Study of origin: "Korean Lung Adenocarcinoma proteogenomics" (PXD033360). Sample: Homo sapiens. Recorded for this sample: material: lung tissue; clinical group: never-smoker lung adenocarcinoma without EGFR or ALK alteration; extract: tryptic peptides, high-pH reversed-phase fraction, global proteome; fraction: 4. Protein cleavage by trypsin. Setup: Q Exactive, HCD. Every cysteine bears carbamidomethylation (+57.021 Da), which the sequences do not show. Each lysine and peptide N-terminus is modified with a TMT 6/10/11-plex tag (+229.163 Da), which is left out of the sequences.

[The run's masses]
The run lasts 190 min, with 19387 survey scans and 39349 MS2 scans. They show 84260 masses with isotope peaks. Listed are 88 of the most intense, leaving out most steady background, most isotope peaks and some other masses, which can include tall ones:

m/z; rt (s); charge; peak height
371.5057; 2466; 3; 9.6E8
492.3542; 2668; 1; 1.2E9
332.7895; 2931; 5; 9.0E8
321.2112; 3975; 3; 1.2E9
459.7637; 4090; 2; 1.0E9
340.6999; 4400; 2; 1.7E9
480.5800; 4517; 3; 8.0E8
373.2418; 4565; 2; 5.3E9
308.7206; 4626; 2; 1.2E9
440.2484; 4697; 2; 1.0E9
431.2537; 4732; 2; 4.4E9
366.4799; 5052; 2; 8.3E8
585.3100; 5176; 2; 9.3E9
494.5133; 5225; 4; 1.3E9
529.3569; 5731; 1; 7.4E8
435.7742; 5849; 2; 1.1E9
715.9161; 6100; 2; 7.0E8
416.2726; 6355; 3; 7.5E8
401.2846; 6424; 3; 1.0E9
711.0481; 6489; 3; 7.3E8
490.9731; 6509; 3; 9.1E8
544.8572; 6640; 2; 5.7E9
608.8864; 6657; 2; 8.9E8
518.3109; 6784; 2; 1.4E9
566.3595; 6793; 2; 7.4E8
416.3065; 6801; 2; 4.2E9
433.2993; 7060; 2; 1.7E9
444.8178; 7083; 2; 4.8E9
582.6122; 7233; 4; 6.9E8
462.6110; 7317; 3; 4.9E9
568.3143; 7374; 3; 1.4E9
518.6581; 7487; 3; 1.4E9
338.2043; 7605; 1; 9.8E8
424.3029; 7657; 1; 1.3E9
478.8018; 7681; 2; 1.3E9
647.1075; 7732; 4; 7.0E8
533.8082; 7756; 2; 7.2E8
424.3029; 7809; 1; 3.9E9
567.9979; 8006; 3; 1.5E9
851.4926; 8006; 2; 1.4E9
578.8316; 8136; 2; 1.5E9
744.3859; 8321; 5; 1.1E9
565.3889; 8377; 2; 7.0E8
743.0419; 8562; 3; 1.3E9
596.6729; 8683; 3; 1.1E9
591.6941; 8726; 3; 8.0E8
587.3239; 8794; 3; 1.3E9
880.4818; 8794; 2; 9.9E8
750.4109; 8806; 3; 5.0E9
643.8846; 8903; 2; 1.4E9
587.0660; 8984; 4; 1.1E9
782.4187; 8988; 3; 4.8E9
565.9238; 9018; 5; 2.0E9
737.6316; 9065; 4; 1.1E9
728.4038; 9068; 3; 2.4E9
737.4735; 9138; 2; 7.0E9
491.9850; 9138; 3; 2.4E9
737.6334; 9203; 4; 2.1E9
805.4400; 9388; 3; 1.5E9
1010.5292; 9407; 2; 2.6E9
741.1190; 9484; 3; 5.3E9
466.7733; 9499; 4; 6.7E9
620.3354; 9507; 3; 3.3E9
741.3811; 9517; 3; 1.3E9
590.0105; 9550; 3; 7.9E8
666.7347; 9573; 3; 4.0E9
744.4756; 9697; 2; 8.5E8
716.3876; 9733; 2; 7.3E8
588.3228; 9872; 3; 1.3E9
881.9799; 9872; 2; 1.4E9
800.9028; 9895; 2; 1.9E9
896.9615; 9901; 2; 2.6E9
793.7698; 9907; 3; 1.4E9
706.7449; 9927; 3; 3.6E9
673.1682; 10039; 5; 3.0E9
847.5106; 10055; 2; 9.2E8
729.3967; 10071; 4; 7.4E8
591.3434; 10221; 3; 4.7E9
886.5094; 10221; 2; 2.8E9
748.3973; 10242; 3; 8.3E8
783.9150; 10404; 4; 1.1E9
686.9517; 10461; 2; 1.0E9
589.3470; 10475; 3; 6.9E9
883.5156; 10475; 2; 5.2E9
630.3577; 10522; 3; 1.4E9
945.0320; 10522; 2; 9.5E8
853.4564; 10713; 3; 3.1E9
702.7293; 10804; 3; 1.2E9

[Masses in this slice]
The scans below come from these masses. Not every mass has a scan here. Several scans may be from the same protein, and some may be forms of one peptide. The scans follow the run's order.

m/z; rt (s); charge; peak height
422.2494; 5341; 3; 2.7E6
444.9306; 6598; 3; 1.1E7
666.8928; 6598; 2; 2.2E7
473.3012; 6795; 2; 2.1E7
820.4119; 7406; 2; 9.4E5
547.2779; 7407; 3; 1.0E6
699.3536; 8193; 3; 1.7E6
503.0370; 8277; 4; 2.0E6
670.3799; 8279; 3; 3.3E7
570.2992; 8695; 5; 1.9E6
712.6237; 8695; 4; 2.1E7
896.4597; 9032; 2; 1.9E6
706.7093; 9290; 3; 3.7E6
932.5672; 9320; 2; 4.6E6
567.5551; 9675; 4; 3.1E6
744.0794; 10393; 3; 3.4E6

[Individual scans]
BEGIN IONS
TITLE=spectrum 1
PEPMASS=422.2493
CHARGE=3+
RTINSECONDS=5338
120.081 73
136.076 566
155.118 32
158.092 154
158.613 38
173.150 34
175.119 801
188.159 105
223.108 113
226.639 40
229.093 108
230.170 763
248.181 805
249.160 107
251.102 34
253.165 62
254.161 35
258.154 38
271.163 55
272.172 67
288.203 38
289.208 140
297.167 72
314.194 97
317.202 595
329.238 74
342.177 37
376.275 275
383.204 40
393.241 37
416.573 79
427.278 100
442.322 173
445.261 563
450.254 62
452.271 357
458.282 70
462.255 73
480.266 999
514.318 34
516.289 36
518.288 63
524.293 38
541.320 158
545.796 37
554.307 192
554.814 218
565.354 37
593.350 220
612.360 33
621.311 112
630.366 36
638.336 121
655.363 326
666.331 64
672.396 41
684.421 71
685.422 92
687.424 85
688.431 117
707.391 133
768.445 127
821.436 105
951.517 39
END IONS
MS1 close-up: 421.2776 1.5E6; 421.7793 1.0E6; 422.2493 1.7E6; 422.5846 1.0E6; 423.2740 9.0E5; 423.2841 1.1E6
Annotation: 136.076 = imm(Y), 158.092 = y1-NH3, 175.119 = y1, 229.093 = internal NN, 230.170 = cleaved tag, 271.163 = y4-NH3++, 289.208 = a1, 314.194 = y2-NH3, 317.202 = b1, 342.177 = internal INN, 393.241 = y6++, 416.573 = precursor-NH3+++, 427.278 = y3-NH3, 452.271 = a2, 462.255 = b2-H2O, 480.266 = b2, 541.320 = y4-NH3, 565.354 = a3, 593.350 = b3, 655.363 = y5-NH3, 672.396 = y5, 707.391 = b4, 768.445 = y6-NH3, 821.436 = b5
Candidates, best first:
1. SYINNLRR: 0.99
From: Keratin, type II cytoskeletal 8 (KRT8, P05787) (or a close relative)

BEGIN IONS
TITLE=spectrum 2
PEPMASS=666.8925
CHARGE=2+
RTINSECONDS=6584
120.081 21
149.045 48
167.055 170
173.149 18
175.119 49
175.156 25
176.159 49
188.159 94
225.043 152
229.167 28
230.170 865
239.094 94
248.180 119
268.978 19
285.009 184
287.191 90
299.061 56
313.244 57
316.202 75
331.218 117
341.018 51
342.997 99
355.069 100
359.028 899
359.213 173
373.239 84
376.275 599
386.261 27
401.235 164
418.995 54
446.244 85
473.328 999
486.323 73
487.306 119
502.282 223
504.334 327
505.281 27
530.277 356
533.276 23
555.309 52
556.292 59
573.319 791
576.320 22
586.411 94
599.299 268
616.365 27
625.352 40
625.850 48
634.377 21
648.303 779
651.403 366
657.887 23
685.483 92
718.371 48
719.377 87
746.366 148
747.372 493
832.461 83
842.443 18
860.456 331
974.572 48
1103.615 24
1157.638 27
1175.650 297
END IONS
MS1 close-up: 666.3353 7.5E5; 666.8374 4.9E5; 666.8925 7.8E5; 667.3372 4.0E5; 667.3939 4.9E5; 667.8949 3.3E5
Annotation: 230.170 = cleaved tag, 331.218 = a1, 359.213 = b1, 376.275 = y1, 446.244 = b2, 473.328 = y2, 505.281 = a3, 533.276 = b3, 586.411 = y3, 648.303 = b4, 657.887 = precursor-H2O++, 685.483 = y4, 719.377 = a5, 747.372 = b5, 832.461 = a6, 842.443 = b6-H2O, 860.456 = b6, 974.572 = y7
Candidates, best first:
1. ESSDVLPK: 0.99
From: Keratin, type II cytoskeletal 8 (KRT8, P05787) (or a close relative)

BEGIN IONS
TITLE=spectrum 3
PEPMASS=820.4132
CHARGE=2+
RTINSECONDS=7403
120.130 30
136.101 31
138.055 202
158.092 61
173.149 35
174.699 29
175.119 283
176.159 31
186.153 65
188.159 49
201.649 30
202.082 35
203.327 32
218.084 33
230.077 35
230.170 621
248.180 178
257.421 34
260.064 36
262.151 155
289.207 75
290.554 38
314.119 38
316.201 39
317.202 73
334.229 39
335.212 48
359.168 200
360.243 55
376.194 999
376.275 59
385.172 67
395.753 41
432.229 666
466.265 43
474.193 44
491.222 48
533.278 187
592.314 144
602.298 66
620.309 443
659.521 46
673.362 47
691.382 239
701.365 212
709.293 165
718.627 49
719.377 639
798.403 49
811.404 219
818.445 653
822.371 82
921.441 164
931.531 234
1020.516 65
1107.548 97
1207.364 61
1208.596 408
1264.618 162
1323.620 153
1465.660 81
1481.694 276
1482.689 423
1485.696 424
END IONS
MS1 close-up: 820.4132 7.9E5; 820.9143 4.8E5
Annotation: 158.092 = y1-NH3, 175.119 = y1, 202.082 = internal NS, 230.077 = internal DN, 230.170 = cleaved tag, 262.151 = y2, 289.207 = a1, 317.202 = b1, 359.168 = y3-NH3, 376.194 = y3, 432.229 = b2, 474.193 = y4-NH3, 491.222 = y4, 533.278 = b3, 592.314 = a4, 602.298 = b4-H2O, 620.309 = b4, 691.382 = a5, 701.365 = b5-H2O, 709.293 = y6, 719.377 = b5, 811.404 = precursor-H2O++, 818.445 = b6, 822.371 = y7, 921.441 = y8, 931.531 = b7, 1020.516 = y9, 1107.548 = y10, 1208.596 = y11, 1264.618 = b10, 1323.620 = y12
Candidates, best first:
1. SDTSVVLSMDNSR: 0.99
From: Keratin, type II cytoskeletal 8 (KRT8, P05787) (or a close relative)

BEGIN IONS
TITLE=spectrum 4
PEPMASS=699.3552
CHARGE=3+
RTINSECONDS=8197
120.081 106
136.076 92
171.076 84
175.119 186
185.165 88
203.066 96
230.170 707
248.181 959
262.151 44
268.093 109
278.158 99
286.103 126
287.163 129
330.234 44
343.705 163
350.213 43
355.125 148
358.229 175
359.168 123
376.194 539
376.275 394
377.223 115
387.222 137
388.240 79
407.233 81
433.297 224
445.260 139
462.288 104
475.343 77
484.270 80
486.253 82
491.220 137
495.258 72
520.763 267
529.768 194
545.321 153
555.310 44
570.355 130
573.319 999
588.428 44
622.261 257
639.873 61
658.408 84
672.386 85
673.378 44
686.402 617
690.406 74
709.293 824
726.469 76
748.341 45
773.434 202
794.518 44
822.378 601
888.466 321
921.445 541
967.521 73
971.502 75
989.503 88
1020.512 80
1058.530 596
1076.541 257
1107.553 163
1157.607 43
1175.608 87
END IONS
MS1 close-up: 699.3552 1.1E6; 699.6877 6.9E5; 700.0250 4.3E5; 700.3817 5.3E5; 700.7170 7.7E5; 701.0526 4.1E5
Compared with scan 3, the neutral mass is about 456.23 Da heavier. Recurring here: scan 3's y2, y3, y4, y6, y7, y8, y9 and y10. Shifted by that mass: scan 3's b1 to 773.434 (b5 here), b2 to 888.466 (b6 here), b3 to 989.503 (b7 here), b4 to 1076.541 (b8 here), b5 to 1175.608 (b9 here).
Annotation: 175.119 = y1, 203.066 = internal SD, 230.170 = cleaved tag, 262.151 = y2, 330.234 = a1, 358.229 = b1, 359.168 = y3-NH3, 376.194 = y3, 387.222 = internal TSVV, 445.260 = b2, 491.220 = y4, 545.321 = a3, 555.310 = b3-H2O, 573.319 = b3, 622.261 = y5, 658.408 = a4, 686.402 = b4, 709.293 = y6, 773.434 = b5, 822.378 = y7, 888.466 = b6, 921.445 = y8, 971.502 = b7-H2O, 989.503 = b7, 1020.512 = y9, 1058.530 = b8-H2O, 1076.541 = b8, 1107.553 = y10, 1157.607 = b9-H2O, 1175.608 = b9
Candidates, best first:
1. QSQISDTSVVLSMDNSR: 0.99
From: Keratin, type II cytoskeletal 8 (KRT8, P05787) (or a close relative)

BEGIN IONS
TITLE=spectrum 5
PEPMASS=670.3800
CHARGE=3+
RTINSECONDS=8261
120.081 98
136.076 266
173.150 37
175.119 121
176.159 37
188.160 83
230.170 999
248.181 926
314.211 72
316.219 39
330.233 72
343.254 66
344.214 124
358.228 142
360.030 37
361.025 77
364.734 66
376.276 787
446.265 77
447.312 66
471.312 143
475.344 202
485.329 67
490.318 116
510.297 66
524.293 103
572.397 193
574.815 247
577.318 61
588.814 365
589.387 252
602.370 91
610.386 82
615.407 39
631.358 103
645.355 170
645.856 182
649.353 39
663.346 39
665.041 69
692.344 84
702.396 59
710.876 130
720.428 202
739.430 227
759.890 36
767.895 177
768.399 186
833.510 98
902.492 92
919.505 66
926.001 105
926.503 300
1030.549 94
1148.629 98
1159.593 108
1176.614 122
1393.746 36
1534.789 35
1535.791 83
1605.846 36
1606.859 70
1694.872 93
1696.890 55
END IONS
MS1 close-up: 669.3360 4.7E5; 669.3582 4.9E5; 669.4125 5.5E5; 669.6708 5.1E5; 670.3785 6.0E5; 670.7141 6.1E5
Annotation: 136.076 = imm(Y), 230.170 = cleaved tag, 314.211 = b3++, 330.233 = a1, 358.228 = b1, 376.276 = y1, 471.312 = b2, 475.344 = y2, 524.293 = b6++, 588.814 = b7++, 589.387 = y3, 610.386 = b3-NH3, 645.355 = b8++, 645.856 = b8++ M+1, 710.876 = b9++, 720.428 = y4, 739.430 = b4-NH3, 767.895 = b10++, 768.399 = b10++ M+1, 833.510 = y5, 902.492 = b5-NH3, 1030.549 = b6-NH3, 1148.629 = a7, 1159.593 = b7-NH3, 1176.614 = b7, 1534.789 = b10
Candidates, best first:
1. QLREYQELMNVK: 0.99
From: Keratin, type II cytoskeletal 8 (KRT8, P05787) (or a close relative)

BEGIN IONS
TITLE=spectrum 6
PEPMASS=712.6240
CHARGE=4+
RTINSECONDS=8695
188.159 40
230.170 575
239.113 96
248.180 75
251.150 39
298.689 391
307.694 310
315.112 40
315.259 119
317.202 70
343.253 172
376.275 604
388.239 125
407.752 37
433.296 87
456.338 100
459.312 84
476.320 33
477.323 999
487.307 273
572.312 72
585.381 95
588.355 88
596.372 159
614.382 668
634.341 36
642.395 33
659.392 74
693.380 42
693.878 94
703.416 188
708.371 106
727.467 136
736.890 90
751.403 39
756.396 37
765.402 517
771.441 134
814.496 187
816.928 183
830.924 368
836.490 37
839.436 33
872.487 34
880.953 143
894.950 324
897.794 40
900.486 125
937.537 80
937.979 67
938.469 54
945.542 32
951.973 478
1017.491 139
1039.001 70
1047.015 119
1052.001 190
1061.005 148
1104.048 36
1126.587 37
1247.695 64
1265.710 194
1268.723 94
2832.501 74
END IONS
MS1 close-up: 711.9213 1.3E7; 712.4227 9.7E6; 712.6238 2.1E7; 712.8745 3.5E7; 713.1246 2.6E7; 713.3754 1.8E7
Annotation: 230.170 = cleaved tag, 239.113 = internal HT, 251.150 = internal IH, 298.689 = y3-H2O++, 307.694 = y3++, 315.259 = a1, 343.253 = b1, 376.275 = y1, 407.752 = y5++, 456.338 = b2, 459.312 = y2-H2O, 477.323 = y2, 572.312 = b8++, 585.381 = b3, 596.372 = y3-H2O, 614.382 = y3, 642.395 = b4, 693.380 = b10++, 708.371 = precursor-NH3++++, 727.467 = y4, 736.890 = b11++, 756.396 = b12-H2O++, 765.402 = b12++, 771.441 = b5, 814.496 = y5, 830.924 = b13++, 872.487 = a6, 894.950 = b14++, 900.486 = b6, 945.542 = y6, 951.973 = b15++, 1017.491 = b16++, 1052.001 = b17-H2O++, 1061.005 = b17++, 1126.587 = b8-NH3
Candidates, best first:
1. LLEGEESRLESGMQNMSIHTK: 0.99
From: Keratin, type II cytoskeletal 8 (KRT8, P05787) (or a close relative)

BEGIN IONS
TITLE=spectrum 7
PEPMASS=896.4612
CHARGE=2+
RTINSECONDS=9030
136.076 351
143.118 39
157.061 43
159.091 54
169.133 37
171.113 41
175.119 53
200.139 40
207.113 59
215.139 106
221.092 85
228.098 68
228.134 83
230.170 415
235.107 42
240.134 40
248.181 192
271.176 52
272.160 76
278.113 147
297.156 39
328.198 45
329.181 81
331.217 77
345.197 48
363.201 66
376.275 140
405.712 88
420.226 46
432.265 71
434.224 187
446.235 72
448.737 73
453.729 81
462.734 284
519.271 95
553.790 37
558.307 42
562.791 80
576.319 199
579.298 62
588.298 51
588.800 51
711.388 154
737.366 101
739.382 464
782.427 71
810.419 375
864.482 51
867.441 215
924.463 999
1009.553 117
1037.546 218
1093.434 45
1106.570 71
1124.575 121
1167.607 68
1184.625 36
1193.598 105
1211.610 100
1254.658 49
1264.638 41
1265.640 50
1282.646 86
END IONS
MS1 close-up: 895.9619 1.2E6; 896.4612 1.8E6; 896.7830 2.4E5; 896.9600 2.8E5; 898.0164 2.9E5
Annotation: 136.076 = imm(Y), 143.118 = internal GL-CO, 171.113 = internal GL, 207.113 = internal YA-CO, 215.139 = y2-H2O, 221.092 = internal GY, 228.134 = internal GGL, 230.170 = cleaved tag, 235.107 = internal YA, 272.160 = y3-H2O, 278.113 = internal YGG, 329.181 = y4-H2O, 331.217 = b1, 432.265 = b2, 558.307 = b4-H2O, 576.319 = b4, 711.388 = a5, 739.382 = b5, 782.427 = a6, 810.419 = b6, 867.441 = b7, 924.463 = b8, 1009.553 = a9, 1037.546 = b9, 1106.570 = b10-H2O, 1124.575 = b10, 1193.598 = b11-H2O, 1211.610 = b11, 1254.658 = a12, 1264.638 = b12-H2O, 1265.640 = b12-H2O M+1, 1282.646 = b12
Candidates, best first:
1. TTSGYAGGLSSAYGGLT: 0.90
From: Keratin, type II cytoskeletal 8 (KRT8, P05787) (or a close relative)

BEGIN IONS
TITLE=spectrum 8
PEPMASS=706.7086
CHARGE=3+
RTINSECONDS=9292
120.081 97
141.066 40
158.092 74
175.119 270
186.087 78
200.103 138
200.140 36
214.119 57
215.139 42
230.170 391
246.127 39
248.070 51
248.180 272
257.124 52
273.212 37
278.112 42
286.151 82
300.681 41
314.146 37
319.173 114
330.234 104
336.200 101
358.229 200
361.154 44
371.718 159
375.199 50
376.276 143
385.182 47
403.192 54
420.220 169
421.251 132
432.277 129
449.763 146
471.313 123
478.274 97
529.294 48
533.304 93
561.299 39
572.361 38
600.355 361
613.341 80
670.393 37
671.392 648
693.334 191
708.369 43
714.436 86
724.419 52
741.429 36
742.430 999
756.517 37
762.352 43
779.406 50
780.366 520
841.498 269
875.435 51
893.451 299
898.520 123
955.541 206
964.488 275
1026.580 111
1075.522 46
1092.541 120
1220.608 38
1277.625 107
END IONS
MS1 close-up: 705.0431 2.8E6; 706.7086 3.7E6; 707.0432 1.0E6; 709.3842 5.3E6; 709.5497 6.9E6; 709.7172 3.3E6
Annotation: 158.092 = y1-NH3, 175.119 = y1, 186.087 = internal GGA, 200.103 = internal AQ, 214.119 = internal VGG, 215.139 = internal LT, 230.170 = cleaved tag, 248.070 = internal SC, 257.124 = internal GAQ, 314.146 = internal GGAQ, 319.173 = y3, 330.234 = a1, 358.229 = b1, 361.154 = internal LSC, 403.192 = y4-NH3, 420.220 = y4, 471.313 = b2, 533.304 = y5, 572.361 = a3, 600.355 = b3, 671.392 = b4, 693.334 = y6, 714.436 = a5, 724.419 = b5-H2O, 742.430 = b5, 762.352 = y7-H2O, 780.366 = y7, 841.498 = b6, 875.435 = y8-H2O, 893.451 = y8, 898.520 = b7, 955.541 = b8, 964.488 = y9, 1026.580 = b9, 1075.522 = y10-NH3, 1092.541 = y10, 1220.608 = y12, 1277.625 = y13
Candidates, best first:
1. QLEAAVGGAQALSCLTGSR: 0.99
From: Xylulose kinase (XYLB, O75191)

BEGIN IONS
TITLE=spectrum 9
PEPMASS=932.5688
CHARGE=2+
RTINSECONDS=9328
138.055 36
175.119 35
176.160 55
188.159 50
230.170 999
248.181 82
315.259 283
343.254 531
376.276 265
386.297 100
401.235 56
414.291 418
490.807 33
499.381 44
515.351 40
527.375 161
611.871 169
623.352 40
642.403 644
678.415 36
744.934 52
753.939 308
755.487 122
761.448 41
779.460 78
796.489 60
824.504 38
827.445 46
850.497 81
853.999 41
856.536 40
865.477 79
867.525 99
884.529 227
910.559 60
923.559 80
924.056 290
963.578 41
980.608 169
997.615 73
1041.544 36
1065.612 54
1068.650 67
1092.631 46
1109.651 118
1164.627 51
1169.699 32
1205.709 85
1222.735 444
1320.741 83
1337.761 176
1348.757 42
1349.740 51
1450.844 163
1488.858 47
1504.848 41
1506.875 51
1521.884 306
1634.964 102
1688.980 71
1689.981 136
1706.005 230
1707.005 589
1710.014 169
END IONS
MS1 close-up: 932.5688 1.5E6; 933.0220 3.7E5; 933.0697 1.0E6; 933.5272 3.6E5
Annotation: 230.170 = cleaved tag, 315.259 = a1, 343.254 = b1, 376.276 = y1, 386.297 = a2, 414.291 = b2, 490.807 = y6++, 499.381 = a3, 515.351 = y2-NH3, 527.375 = b3, 611.871 = y8++, 642.403 = b4, 678.415 = y3-NH3, 744.934 = b11++, 755.487 = b5, 761.448 = y11++, 779.460 = y4-NH3, 796.489 = y4, 850.497 = y5-NH3, 856.536 = a6, 867.525 = y5, 884.529 = b6, 923.559 = precursor-H2O++, 924.056 = precursor-NH3++, 963.578 = y6-NH3, 980.608 = y6, 997.615 = b7, 1068.650 = b8, 1092.631 = y7-NH3, 1109.651 = y7, 1169.699 = b9, 1205.709 = y8-NH3, 1222.735 = y8, 1320.741 = y9-NH3, 1337.761 = y9, 1450.844 = y10, 1488.858 = b11, 1504.848 = y11-NH3, 1521.884 = y11
Candidates, best first:
1. LALDIEIATYRK: 0.99
From: Keratin, type II cytoskeletal 8 (KRT8, P05787) (or a close relative)

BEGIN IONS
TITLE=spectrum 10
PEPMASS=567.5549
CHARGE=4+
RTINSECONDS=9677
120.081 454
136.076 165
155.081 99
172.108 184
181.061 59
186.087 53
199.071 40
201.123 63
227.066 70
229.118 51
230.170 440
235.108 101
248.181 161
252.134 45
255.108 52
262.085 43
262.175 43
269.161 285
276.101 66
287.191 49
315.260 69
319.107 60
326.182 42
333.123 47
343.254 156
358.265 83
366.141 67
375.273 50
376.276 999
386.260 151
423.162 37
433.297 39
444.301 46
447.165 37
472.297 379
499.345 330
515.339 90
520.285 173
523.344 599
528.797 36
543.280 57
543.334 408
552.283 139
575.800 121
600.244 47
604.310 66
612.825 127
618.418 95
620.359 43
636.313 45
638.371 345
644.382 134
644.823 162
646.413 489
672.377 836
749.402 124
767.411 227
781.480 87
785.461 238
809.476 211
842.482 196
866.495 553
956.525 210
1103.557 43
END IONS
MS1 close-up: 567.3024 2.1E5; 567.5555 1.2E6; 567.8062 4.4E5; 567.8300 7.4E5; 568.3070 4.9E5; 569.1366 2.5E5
Annotation: 120.081 = imm(F), 186.087 = internal QG, 201.123 = internal VE-CO, 229.118 = internal VE, 230.170 = cleaved tag, 262.085 = internal NM[+15.9949], 262.175 = y2++, 276.101 = internal M[+15.9949]Q, 315.260 = a1, 319.107 = internal GNM[+15.9949], 333.123 = internal M[+15.9949]QG, 343.254 = b1, 358.265 = y1-H2O, 376.276 = y1, 444.301 = a2, 447.165 = internal GNM[+15.9949]Q, 472.297 = b2, 515.339 = a3, 523.344 = y2, 543.334 = b3, 620.359 = y3-H2O, 638.371 = y3, 644.382 = a4, 672.377 = b4, 749.402 = y4-H2O, 767.411 = y4, 785.461 = b5, 842.482 = b6, 956.525 = b7, 1103.557 = b8
Candidates, best first:
1. LEAELGNM[+15.9949]QGLVEDFK: 0.99
From: Keratin, type II cytoskeletal 8 (KRT8, P05787) (or a close relative)

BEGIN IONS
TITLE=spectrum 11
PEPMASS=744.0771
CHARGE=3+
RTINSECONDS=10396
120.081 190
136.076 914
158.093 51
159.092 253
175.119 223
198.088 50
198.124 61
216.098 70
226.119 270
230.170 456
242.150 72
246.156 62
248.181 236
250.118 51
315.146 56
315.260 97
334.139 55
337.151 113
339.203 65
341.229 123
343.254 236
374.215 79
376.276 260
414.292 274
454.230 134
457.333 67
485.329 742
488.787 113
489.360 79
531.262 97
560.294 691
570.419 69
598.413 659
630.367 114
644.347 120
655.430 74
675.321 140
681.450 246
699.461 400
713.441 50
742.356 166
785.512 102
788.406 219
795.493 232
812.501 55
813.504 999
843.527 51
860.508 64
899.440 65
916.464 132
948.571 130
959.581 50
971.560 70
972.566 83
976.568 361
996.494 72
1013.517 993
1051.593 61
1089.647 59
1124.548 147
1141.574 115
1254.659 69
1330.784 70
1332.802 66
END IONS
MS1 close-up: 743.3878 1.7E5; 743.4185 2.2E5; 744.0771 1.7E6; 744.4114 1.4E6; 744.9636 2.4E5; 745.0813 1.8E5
Annotation: 136.076 = imm(Y), 158.093 = y1-NH3, 159.092 = imm(W), 175.119 = y1, 198.088 = internal TN-H2O, 198.124 = internal QP-CO, 216.098 = internal TN, 226.119 = internal QP, 230.170 = cleaved tag, 242.150 = internal LQ, 246.156 = y2, 315.146 = internal WQ, 315.260 = a1, 339.203 = internal LQP, 343.254 = b1, 374.215 = y3, 414.292 = b2, 454.230 = internal PQLD, 457.333 = a3, 485.329 = b3, 560.294 = y4, 570.419 = a4, 598.413 = b4, 675.321 = y5, 681.450 = b5-H2O, 699.461 = b5, 785.512 = a6, 788.406 = y6, 795.493 = b6-H2O, 813.504 = b6, 899.440 = y7-NH3, 916.464 = y7, 948.571 = a7, 976.568 = b7, 996.494 = y8-NH3, 1013.517 = y8, 1089.647 = b8, 1124.548 = y9-NH3, 1141.574 = y9, 1254.659 = y10
Candidates, best first:
1. LAALTNYLQPQLDWQAR: 0.99
From: Transport and Golgi organization protein 2 homolog (TANGO2, Q6ICL3)

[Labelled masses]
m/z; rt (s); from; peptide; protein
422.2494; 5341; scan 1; SYINNLRR; KRT8 (or a close relative)
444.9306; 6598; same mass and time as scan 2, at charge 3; ESSDVLPK; KRT8 (or a close relative)
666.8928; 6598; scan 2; ESSDVLPK; KRT8 (or a close relative)
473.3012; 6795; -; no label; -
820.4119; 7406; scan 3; SDTSVVLSMDNSR; KRT8 (or a close relative)
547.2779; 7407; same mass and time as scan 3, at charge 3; SDTSVVLSMDNSR; KRT8 (or a close relative)
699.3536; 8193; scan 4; QSQISDTSVVLSMDNSR; KRT8 (or a close relative)
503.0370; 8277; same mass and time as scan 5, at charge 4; QLREYQELMNVK; KRT8 (or a close relative)
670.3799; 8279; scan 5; QLREYQELMNVK; KRT8 (or a close relative)
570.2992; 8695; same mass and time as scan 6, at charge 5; LLEGEESRLESGMQNMSIHTK; KRT8 (or a close relative)
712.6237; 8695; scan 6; LLEGEESRLESGMQNMSIHTK; KRT8 (or a close relative)
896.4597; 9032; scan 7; TTSGYAGGLSSAYGGLT; KRT8 (or a close relative)
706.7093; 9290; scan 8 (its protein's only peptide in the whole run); QLEAAVGGAQALSCLTGSR; XYLB (rests on one peptide)
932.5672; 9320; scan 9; LALDIEIATYRK; KRT8 (or a close relative)
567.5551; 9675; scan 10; LEAELGNM[+15.9949]QGLVEDFK; KRT8 (or a close relative)
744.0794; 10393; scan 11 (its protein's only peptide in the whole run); LAALTNYLQPQLDWQAR; TANGO2 (rests on one peptide)

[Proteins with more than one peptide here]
- Scans 1, 2, 3, 4, 5, 6, 7, 9 and 10: 9 peptides of Keratin, type II cytoskeletal 8 (KRT8, P05787). These scans cover residues 142-149, 161-176, 236-252, 370-431 and 476-483 of its 483 residues. 3 of the peptides could also come from a close relative.